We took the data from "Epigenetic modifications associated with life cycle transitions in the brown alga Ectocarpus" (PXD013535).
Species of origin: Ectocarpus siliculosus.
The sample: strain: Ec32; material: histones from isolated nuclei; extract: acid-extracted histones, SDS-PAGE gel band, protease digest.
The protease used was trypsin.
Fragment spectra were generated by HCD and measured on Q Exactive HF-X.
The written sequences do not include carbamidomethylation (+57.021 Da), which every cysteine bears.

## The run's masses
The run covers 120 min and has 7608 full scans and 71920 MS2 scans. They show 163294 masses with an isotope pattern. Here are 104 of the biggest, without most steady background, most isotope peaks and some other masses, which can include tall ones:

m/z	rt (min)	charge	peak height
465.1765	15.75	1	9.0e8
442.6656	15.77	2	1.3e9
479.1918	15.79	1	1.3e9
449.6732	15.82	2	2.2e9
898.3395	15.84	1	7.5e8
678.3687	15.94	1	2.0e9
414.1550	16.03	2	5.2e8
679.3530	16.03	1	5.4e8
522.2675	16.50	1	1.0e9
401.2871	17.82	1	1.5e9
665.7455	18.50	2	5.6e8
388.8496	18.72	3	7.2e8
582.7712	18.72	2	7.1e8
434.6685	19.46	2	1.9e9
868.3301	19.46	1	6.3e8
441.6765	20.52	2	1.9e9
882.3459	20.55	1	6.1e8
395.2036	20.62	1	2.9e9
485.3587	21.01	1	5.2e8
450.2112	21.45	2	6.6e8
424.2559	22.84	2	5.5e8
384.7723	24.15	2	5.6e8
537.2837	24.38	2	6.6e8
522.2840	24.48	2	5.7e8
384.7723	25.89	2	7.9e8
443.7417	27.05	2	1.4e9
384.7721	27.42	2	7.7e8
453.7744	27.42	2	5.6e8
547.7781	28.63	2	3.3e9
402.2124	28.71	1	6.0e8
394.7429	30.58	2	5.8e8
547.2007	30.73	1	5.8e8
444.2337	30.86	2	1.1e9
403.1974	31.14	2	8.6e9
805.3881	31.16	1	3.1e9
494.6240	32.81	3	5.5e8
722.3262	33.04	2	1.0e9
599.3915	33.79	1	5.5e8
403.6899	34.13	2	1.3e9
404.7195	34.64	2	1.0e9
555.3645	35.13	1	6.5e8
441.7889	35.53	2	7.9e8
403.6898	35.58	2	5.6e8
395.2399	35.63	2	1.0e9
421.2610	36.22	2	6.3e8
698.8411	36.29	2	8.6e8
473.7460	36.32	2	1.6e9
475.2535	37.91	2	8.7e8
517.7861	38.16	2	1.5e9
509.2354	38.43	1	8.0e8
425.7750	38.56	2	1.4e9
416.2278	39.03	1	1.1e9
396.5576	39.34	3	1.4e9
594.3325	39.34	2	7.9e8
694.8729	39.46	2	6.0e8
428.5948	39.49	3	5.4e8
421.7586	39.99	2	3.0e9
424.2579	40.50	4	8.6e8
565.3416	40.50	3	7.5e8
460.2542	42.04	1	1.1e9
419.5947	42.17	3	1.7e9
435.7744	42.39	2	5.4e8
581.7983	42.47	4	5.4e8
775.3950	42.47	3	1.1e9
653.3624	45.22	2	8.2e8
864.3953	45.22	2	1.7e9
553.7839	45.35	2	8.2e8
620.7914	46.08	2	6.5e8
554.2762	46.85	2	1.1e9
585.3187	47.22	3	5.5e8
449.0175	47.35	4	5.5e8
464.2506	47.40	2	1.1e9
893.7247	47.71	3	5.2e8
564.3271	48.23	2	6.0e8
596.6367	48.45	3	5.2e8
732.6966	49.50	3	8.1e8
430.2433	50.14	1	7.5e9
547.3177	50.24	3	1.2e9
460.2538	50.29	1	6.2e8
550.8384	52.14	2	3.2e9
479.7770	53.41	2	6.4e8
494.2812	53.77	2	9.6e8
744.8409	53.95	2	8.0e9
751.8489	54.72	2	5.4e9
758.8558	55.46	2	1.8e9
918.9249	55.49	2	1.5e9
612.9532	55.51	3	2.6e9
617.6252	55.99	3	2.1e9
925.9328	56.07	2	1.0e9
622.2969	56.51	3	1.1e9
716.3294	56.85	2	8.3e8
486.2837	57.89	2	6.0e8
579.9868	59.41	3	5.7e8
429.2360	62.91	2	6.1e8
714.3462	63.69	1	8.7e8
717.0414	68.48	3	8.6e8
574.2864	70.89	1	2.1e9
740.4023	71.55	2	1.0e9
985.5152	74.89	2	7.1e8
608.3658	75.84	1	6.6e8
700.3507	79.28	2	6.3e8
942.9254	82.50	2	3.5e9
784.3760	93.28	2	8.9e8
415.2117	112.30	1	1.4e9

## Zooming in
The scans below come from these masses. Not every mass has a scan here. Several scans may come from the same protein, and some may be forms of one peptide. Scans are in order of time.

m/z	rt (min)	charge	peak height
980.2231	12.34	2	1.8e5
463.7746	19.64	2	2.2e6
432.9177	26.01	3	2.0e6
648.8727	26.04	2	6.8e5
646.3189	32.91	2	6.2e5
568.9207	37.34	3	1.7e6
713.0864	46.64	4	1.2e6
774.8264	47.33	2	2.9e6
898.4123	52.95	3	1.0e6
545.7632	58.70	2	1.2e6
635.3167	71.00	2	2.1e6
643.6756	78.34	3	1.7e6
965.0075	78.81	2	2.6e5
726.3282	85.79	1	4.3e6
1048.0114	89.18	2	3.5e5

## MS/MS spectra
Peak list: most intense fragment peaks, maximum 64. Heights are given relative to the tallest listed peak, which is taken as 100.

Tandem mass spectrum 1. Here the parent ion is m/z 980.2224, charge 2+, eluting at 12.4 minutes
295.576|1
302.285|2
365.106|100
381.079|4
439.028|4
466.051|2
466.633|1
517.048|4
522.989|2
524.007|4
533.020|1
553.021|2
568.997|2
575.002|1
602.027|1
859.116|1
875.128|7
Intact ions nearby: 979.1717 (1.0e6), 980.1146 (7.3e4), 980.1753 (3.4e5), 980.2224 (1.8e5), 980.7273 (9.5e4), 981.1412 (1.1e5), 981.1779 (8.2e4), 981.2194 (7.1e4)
What it could be: no confident match

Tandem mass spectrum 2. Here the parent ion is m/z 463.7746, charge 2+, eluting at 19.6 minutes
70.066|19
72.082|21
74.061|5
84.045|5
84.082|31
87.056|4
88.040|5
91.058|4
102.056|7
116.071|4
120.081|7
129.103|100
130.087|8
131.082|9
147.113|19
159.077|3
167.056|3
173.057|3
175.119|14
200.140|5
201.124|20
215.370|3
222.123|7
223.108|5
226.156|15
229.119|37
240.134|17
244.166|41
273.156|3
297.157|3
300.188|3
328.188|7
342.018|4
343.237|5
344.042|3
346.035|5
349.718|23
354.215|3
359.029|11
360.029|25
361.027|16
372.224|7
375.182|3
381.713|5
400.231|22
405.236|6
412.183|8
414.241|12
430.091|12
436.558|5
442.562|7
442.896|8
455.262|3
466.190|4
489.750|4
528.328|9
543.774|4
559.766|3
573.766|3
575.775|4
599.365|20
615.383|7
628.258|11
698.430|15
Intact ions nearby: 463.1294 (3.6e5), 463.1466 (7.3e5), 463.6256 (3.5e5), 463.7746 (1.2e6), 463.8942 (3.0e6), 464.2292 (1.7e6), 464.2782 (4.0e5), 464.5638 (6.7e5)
What it could be:
  VEVAKPQR (almost certain)
From: Eukaryotic initiation factor 4B (EIF4B, D7FML6)
Peak identities:
229.119,b_2
84.082,imm K-NH3
349.718,y_6 2+
400.231,y_3
72.082,imm V
201.124,a_2
599.365,y_5
70.066,imm P
698.430,y_6
175.119,y_1
414.241,y_7 2+
528.328,y_4
328.188,b_3
102.056,imm E
405.236,y_7-H2O 2+
84.045,imm E-H2O
300.188,y_5 2+
354.215,int(KPQ)
455.262,prec-NH3 2+

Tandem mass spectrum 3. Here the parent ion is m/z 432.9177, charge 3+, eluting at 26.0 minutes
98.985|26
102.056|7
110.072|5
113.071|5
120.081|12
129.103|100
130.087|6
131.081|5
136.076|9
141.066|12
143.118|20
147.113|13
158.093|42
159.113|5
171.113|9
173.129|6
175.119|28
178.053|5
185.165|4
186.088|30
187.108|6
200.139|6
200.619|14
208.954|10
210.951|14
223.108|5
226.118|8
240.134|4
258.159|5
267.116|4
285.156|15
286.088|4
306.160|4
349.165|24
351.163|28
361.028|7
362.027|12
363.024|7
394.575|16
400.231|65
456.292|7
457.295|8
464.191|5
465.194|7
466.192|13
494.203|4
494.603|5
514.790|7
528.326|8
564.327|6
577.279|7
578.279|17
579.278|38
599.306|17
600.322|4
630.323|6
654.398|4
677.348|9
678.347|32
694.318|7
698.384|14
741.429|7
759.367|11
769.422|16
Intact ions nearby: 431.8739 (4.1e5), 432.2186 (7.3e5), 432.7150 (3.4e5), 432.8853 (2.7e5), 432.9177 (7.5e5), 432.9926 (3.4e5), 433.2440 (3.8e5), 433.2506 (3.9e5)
Relative to scan 2, the neutral mass is about 370.20 Da heavier. The peaks in common include scan 2's y_1, y_3 and y_4. Moved by the same mass: scan 2's b_3 to 698.384 (b_6 here).
What it could be:
  DVRVEVAKPQR (almost certain)
From: Eukaryotic initiation factor 4B (EIF4B, D7FML6)
Peak identities:
400.231,y_3
158.093,y_1-NH3
175.119,y_1
769.422,b_7
394.575,y_10 3+
200.619,y_3 2+
698.384,b_6
528.326,y_4
741.429,a_7
102.056,imm E
187.108,a_2

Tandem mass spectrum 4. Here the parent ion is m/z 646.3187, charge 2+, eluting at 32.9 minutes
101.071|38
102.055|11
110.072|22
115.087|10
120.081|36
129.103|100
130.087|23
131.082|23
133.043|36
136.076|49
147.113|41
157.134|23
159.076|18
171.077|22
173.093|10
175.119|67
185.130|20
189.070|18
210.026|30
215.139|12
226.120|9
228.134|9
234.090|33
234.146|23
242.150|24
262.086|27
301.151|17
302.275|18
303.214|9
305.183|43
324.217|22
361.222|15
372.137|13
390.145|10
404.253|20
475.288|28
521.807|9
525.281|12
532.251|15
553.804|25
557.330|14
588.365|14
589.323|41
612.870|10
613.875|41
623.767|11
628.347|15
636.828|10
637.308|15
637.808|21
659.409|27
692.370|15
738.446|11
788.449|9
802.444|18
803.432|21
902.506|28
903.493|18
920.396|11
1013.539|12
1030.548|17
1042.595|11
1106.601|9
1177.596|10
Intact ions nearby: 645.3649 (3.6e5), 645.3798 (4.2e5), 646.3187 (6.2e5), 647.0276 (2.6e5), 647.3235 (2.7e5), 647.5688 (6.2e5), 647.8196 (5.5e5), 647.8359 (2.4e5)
What it could be:
  CTQNEALAVASK (almost certain)
From: Polyketide Synthase III (PKS, D8LJ35)
Peak identities:
129.103,y_1-H2O
305.183,y_3
147.113,y_1
101.071,imm Q
133.043,a_1
234.090,a_2
902.506,y_9
475.288,y_5
659.409,y_7
262.086,b_2
242.150,int(AVA)
130.087,y_1-NH3
234.146,y_2
637.808,prec-NH3 2+
404.253,y_4
1030.548,y_10
637.308,prec-H2O 2+
588.365,y_6
372.137,b_3-H2O
1013.539,y_10-NH3
102.055,imm E
390.145,b_3
788.449,y_8

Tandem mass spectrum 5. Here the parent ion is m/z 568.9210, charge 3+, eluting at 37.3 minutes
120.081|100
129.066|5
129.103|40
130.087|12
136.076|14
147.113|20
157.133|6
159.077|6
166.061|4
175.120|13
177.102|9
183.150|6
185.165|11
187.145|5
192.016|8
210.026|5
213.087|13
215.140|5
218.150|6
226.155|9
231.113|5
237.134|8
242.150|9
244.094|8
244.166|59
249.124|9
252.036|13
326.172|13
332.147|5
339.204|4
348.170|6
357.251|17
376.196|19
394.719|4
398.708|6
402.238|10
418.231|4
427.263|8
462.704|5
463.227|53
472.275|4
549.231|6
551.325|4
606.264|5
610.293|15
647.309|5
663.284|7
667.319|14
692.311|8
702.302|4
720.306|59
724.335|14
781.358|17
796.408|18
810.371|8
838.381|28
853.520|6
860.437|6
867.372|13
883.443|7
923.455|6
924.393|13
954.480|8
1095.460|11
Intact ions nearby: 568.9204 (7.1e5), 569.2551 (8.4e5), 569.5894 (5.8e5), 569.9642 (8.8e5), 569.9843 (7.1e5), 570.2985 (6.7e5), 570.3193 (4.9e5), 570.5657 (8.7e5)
What it could be:
  RGYGDGGGFGGGGFSGSGR (almost certain)
From: Eukaryotic initiation factor 4B (EIF4B, D7FML6)
Peak identities:
120.081,imm F
720.306,b_8
463.227,y_5
838.381,y_10
376.196,y_4
781.358,y_9
610.293,y_6
136.076,imm Y
667.319,y_7
724.335,y_8
867.372,b_9
175.120,y_1
924.393,b_10
1095.460,b_13
692.311,a_8
663.284,b_7
549.231,b_5
332.147,b_7 2+
606.264,b_6
462.704,b_10 2+
702.302,b_8-H2O

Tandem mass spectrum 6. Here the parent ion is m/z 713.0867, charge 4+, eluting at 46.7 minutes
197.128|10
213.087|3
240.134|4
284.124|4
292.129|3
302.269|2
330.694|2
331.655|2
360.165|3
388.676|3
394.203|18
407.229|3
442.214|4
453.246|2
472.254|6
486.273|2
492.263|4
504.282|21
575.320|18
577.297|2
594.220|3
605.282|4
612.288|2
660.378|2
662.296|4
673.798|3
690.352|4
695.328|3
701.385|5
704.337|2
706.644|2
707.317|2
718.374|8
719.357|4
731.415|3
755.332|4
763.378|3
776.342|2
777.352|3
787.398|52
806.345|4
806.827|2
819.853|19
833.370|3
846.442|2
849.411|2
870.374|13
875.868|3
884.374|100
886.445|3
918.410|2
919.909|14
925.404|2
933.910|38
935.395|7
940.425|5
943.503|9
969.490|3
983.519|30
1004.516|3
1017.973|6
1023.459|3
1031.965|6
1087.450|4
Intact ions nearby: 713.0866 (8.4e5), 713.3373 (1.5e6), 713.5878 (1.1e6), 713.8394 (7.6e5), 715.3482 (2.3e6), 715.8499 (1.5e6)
What it could be:
  RGGGGGYGGGGGGGGREYEEVPVPDAPPYK (almost certain)
From: Eukaryotic initiation factor 4B (EIF4B, D7FML6)
Peak identities:
884.374,b_20 2+
787.398,y_7
933.910,b_21 2+
983.519,y_9
504.282,y_4
819.853,b_19 2+
394.203,y_7 2+
575.320,y_5
197.128,int(VP)
1031.965,b_23 2+
662.296,b_8
755.332,b_18 2+
284.124,int(PDA)
492.263,y_9 2+
442.214,b_6
605.282,b_7
690.352,y_6
213.087,int(PD)
673.798,b_17 2+
833.370,b_11
388.676,b_10 2+
875.868,b_20-NH3 2+
1023.459,b_23-NH3 2+
360.165,b_9 2+
407.229,y_3
776.342,b_10
577.297,int(PVPDAP)
331.655,b_8 2+
925.404,b_21-NH3 2+
486.273,y_4-H2O

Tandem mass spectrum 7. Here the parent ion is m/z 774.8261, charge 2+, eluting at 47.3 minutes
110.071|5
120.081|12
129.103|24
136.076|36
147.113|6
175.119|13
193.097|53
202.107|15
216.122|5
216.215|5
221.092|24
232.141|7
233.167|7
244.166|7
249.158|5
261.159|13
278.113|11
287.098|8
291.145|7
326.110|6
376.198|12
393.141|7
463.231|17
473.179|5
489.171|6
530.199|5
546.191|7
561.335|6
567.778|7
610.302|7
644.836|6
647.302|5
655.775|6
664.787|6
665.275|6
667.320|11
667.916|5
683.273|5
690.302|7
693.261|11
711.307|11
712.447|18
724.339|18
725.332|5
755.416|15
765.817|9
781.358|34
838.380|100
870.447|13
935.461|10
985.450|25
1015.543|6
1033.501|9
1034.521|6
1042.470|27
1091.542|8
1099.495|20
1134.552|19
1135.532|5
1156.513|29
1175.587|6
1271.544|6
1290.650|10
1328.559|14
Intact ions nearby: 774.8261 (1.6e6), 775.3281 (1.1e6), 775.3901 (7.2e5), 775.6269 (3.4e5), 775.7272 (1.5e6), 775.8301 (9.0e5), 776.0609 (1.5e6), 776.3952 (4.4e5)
Against scan 5, the neutral mass is about 156.10 Da lighter. The peaks in common include that scan's y_1, y_4, y_5, y_6, y_7, y_8, y_9 and y_10.
What it could be:
  GYGDGGGFGGGGFSGSGR (almost certain)
From: Eukaryotic initiation factor 4B (EIF4B, D7FML6)
Peak identities:
838.380,y_10
193.097,a_2
136.076,imm Y
781.358,y_9
1156.513,y_14
1042.470,y_12
985.450,y_11
221.092,b_2
1099.495,y_13
724.339,y_8
463.231,y_5
1328.559,y_16
175.119,y_1
120.081,imm F
376.198,y_4
667.320,y_7
278.113,b_3
693.261,b_8-H2O
765.817,prec-H2O 2+
287.098,int(GDGG)
393.141,b_4
546.191,b_7-H2O
610.302,y_6
232.141,y_2
1271.544,y_15
655.775,y_16-H2O 2+
489.171,b_6-H2O
664.787,y_16 2+
Probably mixed in: KYSQGNVSAVGVTYDGHTALTR, charge 3, m/z 775.39; its peaks: y_5 561.335, y_7 755.416, y_8 870.447, b_9 935.461, y_9 1033.501, b_10 1034.521, b_11 1091.542, y_10 1134.552, y_12 1290.650

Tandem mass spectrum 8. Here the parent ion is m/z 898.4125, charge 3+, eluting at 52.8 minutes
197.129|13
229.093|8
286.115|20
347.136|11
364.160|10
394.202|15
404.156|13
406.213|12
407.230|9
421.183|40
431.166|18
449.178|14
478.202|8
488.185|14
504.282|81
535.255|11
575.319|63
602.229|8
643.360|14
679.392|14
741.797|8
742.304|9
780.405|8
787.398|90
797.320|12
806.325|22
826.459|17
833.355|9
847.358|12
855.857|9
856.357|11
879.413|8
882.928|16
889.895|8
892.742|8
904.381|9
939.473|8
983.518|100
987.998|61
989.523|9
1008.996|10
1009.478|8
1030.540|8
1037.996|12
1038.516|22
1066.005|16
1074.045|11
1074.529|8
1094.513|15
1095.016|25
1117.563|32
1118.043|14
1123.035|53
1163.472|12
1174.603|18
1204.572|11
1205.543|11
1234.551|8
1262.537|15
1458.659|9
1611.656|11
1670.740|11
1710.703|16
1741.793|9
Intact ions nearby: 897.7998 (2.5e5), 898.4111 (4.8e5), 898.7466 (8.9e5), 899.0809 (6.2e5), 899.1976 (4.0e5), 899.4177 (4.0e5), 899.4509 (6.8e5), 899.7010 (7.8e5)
Against scan 6, the neutral mass is about 156.10 Da lighter. Recurring here: that scan's y_3, y_4, y_5, y_7, y_7 2+ and y_9. Shifted by that mass, divided by the ion's charge: that scan's b_6 to 286.115 (b_5 here), b_7 to 449.178 (b_6 here), b_19 2+ to 741.797 (b_18 2+ here), b_20 2+ to 806.325 (b_19 2+ here), b_21 2+ to 855.857 (b_20 2+ here).
What it could be:
  GGGGGYGGGGGGGGREYEEVPVPDAPPYK (almost certain)
From: Eukaryotic initiation factor 4B (EIF4B, D7FML6)
Peak identities:
983.518,y_9
787.398,y_7
504.282,y_4
575.319,y_5
1123.035,y_23 2+
421.183,a_6
1095.016,y_22 2+ isotope
806.325,b_19 2+
286.115,b_5
431.166,b_6-H2O
1710.703,b_20
1066.005,y_21 2+
1094.513,y_22 2+
394.202,y_7 2+
449.178,b_6
488.185,b_7-H2O
197.129,int(VP)
797.320,b_19-H2O 2+
847.358,b_20-NH3 2+
1204.572,y_24 2+
1611.656,b_19
856.357,b_20 2+ isotope
1008.996,y_19 2+
904.381,b_21 2+
855.857,b_20 2+
407.230,y_3
742.304,b_18 2+ isotope
892.742,prec-NH3 3+
741.797,b_18 2+
229.093,b_4
602.229,b_9-H2O

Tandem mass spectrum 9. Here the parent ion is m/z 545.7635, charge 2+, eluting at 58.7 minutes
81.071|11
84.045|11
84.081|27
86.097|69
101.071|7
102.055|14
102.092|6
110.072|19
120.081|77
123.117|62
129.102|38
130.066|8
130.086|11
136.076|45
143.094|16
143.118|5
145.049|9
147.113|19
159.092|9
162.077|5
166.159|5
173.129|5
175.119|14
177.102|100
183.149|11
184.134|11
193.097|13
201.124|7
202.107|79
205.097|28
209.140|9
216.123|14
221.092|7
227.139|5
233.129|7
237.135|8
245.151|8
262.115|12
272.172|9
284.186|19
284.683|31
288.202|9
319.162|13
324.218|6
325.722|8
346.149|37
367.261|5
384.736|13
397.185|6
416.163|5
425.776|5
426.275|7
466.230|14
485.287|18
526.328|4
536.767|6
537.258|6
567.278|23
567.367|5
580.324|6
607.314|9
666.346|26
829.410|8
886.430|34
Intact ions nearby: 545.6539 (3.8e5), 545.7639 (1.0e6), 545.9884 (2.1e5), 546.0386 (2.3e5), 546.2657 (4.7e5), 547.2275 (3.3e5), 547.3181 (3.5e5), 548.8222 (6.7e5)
What it could be:
  GFGYVTFGDK (almost certain)
From: Eukaryotic initiation factor 4B (EIF4B, D7FML6)
Peak identities:
177.102,a_2
120.081,imm F
136.076,imm Y
129.102,y_1-H2O
886.430,y_8
205.097,b_2
84.081,imm K-NH3
666.346,y_6
567.278,y_5
147.113,y_1
466.230,y_4
319.162,y_3
262.115,b_3
130.086,y_1-NH3
829.410,y_7

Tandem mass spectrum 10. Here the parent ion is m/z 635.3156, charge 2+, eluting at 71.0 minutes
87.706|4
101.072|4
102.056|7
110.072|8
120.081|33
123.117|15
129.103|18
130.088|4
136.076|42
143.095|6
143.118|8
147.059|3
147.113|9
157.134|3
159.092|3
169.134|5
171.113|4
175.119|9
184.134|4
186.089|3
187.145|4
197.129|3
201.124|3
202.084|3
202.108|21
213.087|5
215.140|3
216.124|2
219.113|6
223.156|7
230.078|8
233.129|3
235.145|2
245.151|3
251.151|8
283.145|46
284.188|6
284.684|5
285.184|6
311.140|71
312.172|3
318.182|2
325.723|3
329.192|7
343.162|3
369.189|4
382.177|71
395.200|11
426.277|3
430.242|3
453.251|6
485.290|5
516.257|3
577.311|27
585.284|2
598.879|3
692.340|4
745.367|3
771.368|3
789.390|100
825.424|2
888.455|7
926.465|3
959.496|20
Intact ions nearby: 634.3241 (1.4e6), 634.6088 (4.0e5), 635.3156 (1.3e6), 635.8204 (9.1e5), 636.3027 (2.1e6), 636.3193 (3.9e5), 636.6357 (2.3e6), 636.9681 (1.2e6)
What it could be:
  YFAVPDFTPGR (almost certain)
From: Polyketide Synthase III (PKS, D8LJ35)
Peak identities:
789.390,y_7
382.177,b_3
311.140,b_2
283.145,a_2
136.076,imm Y
120.081,imm F
577.311,y_5
959.496,y_9
395.200,y_7 2+
175.119,y_1
143.118,int(AV-CO)
888.455,y_8
329.192,y_3
219.113,int(FA)
169.134,int(VP-CO)
213.087,int(PD)
171.113,int(AV)
692.340,y_6
430.242,y_4
197.129,int(VP)
318.182,int(FAV)

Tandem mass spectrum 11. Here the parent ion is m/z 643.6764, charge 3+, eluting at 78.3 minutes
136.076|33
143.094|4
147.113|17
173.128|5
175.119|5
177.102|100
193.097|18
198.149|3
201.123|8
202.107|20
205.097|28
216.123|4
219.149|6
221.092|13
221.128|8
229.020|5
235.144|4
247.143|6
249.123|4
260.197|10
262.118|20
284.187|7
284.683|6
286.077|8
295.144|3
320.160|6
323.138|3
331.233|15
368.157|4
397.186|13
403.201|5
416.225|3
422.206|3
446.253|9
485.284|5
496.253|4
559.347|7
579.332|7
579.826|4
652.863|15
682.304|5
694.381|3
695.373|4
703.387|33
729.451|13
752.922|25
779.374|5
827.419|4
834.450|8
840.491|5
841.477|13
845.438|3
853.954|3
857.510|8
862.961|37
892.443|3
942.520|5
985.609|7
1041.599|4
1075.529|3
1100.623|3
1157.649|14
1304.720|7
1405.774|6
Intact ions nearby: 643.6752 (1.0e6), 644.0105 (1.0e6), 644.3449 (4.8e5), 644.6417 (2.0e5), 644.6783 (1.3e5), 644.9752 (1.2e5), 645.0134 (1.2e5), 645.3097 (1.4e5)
Relative to scan 9, this peptide measures about 838.49 Da heavier. Shared peaks include scan 9's b_2, b_3 and y_1. Moved by the same mass: that scan's y_3 to 1157.649 (y_11 here), y_4 to 1304.720 (y_12 here), y_5 to 1405.774 (y_13 here).
What it could be:
  GFGYVTFGDKQGLLDALK (almost certain)
From: Eukaryotic initiation factor 4B (EIF4B, D7FML6)
Peak identities:
177.102,a_2
862.961,y_16 2+
703.387,y_13 2+
136.076,imm Y
205.097,b_2
752.922,y_14 2+
262.118,b_3
193.097,int(GY-CO)
147.113,y_1
652.863,y_12 2+
331.233,y_3
1157.649,y_11
221.092,int(GY)
729.451,y_7
260.197,y_2
857.510,y_8
201.123,int(VT)
834.450,y_15 2+
221.128,int(TF-CO)
1304.720,y_12
579.332,y_11 2+
559.347,y_5
985.609,y_9
320.160,int(GYV)
1405.774,y_13
173.128,int(VT-CO)
840.491,y_8-NH3
249.123,int(TF)
368.157,int(FGY)
694.381,y_13-H2O 2+
853.954,y_16-H2O 2+
1100.623,y_10

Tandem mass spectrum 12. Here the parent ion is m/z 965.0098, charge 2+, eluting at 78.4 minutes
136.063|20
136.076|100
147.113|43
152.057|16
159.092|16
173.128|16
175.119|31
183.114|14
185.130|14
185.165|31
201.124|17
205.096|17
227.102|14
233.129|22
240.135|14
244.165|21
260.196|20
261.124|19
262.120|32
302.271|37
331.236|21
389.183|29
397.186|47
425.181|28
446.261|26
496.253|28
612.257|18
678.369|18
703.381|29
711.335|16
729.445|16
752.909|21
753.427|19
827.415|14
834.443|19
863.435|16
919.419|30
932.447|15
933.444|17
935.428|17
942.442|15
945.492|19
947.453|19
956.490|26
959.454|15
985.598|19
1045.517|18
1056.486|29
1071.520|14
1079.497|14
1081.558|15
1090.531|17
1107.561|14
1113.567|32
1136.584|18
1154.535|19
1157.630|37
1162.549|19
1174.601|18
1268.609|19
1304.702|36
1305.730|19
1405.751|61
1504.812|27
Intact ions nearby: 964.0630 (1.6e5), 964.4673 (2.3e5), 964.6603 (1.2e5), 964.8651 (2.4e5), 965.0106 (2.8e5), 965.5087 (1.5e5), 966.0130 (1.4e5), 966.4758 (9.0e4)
The same neutral mass as scan 11, in a different charge state and at about the same time. Recurring here: scan 11's y_7, y_9, y_11, y_12, y_13, y_13 2+, y_14 2+ and y_15 2+.
What it could be:
  GFGYVTFGDKQGLLDALK (almost certain)
From: Eukaryotic initiation factor 4B (EIF4B, D7FML6)
Peak identities:
136.076,imm Y
1405.751,y_13
397.186,a_4
147.113,y_1
1157.630,y_11
1304.702,y_12
262.120,b_3
703.381,y_13 2+
425.181,b_4
1504.812,y_14
956.490,prec-NH3 2+
446.261,y_4
331.236,y_3
752.909,y_14 2+
260.196,y_2
834.443,y_15 2+
985.598,y_9
205.096,b_2
729.445,y_7

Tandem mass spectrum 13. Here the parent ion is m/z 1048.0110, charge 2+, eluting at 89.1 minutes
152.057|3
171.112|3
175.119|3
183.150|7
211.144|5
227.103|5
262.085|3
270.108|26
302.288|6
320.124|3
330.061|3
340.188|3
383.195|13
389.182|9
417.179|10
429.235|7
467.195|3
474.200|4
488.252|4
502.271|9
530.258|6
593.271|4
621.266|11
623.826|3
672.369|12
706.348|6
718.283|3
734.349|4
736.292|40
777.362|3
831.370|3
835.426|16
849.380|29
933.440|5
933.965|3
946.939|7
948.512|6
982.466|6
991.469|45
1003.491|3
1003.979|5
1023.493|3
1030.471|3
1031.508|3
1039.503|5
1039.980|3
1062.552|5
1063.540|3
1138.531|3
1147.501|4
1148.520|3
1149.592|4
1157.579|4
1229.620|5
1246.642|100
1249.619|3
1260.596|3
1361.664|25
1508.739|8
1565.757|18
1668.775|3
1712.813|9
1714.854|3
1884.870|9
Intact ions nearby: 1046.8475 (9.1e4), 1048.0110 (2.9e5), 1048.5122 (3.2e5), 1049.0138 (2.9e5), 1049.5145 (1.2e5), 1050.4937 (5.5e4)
What it could be:
  GDPLFYPADGSYQVPVDVR (highly likely)
From: Polyketide Synthase III (PKS, D8LJ35)
Peak identities:
270.108,b_3
1565.757,y_14
383.195,b_4
1712.813,y_15
530.258,b_5
1062.552,y_9
1039.503,prec-NH3 2+
175.119,y_1

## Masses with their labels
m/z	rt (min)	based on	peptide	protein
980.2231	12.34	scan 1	no label	-
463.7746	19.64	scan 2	VEVAKPQR	EIF4B
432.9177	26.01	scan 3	DVRVEVAKPQR	EIF4B
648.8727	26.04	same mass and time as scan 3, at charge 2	DVRVEVAKPQR	EIF4B
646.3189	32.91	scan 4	CTQNEALAVASK	PKS
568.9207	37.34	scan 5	RGYGDGGGFGGGGFSGSGR	EIF4B
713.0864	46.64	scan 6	RGGGGGYGGGGGGGGREYEEVPVPDAPPYK	EIF4B
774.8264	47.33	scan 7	GYGDGGGFGGGGFSGSGR	EIF4B
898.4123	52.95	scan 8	GGGGGYGGGGGGGGREYEEVPVPDAPPYK	EIF4B
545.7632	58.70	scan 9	GFGYVTFGDK	EIF4B
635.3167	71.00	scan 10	YFAVPDFTPGR	PKS
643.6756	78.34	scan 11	GFGYVTFGDKQGLLDALK	EIF4B
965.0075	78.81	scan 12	GFGYVTFGDKQGLLDALK	EIF4B
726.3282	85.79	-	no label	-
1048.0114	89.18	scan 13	GDPLFYPADGSYQVPVDVR	PKS

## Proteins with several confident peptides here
- Scans 2, 3, 5, 6, 7, 8, 9, 11 and 12: 8 peptides of Eukaryotic initiation factor 4B (EIF4B, D7FML6). These scans cover residues 113-142, 182-199, 209-219 and 225-243 of its 568 residues.
- Scans 4, 10 and 13: 3 peptides of Polyketide Synthase III (PKS, D8LJ35). These scans cover residues 57-68, 92-102 and 106-124 of its 414 residues.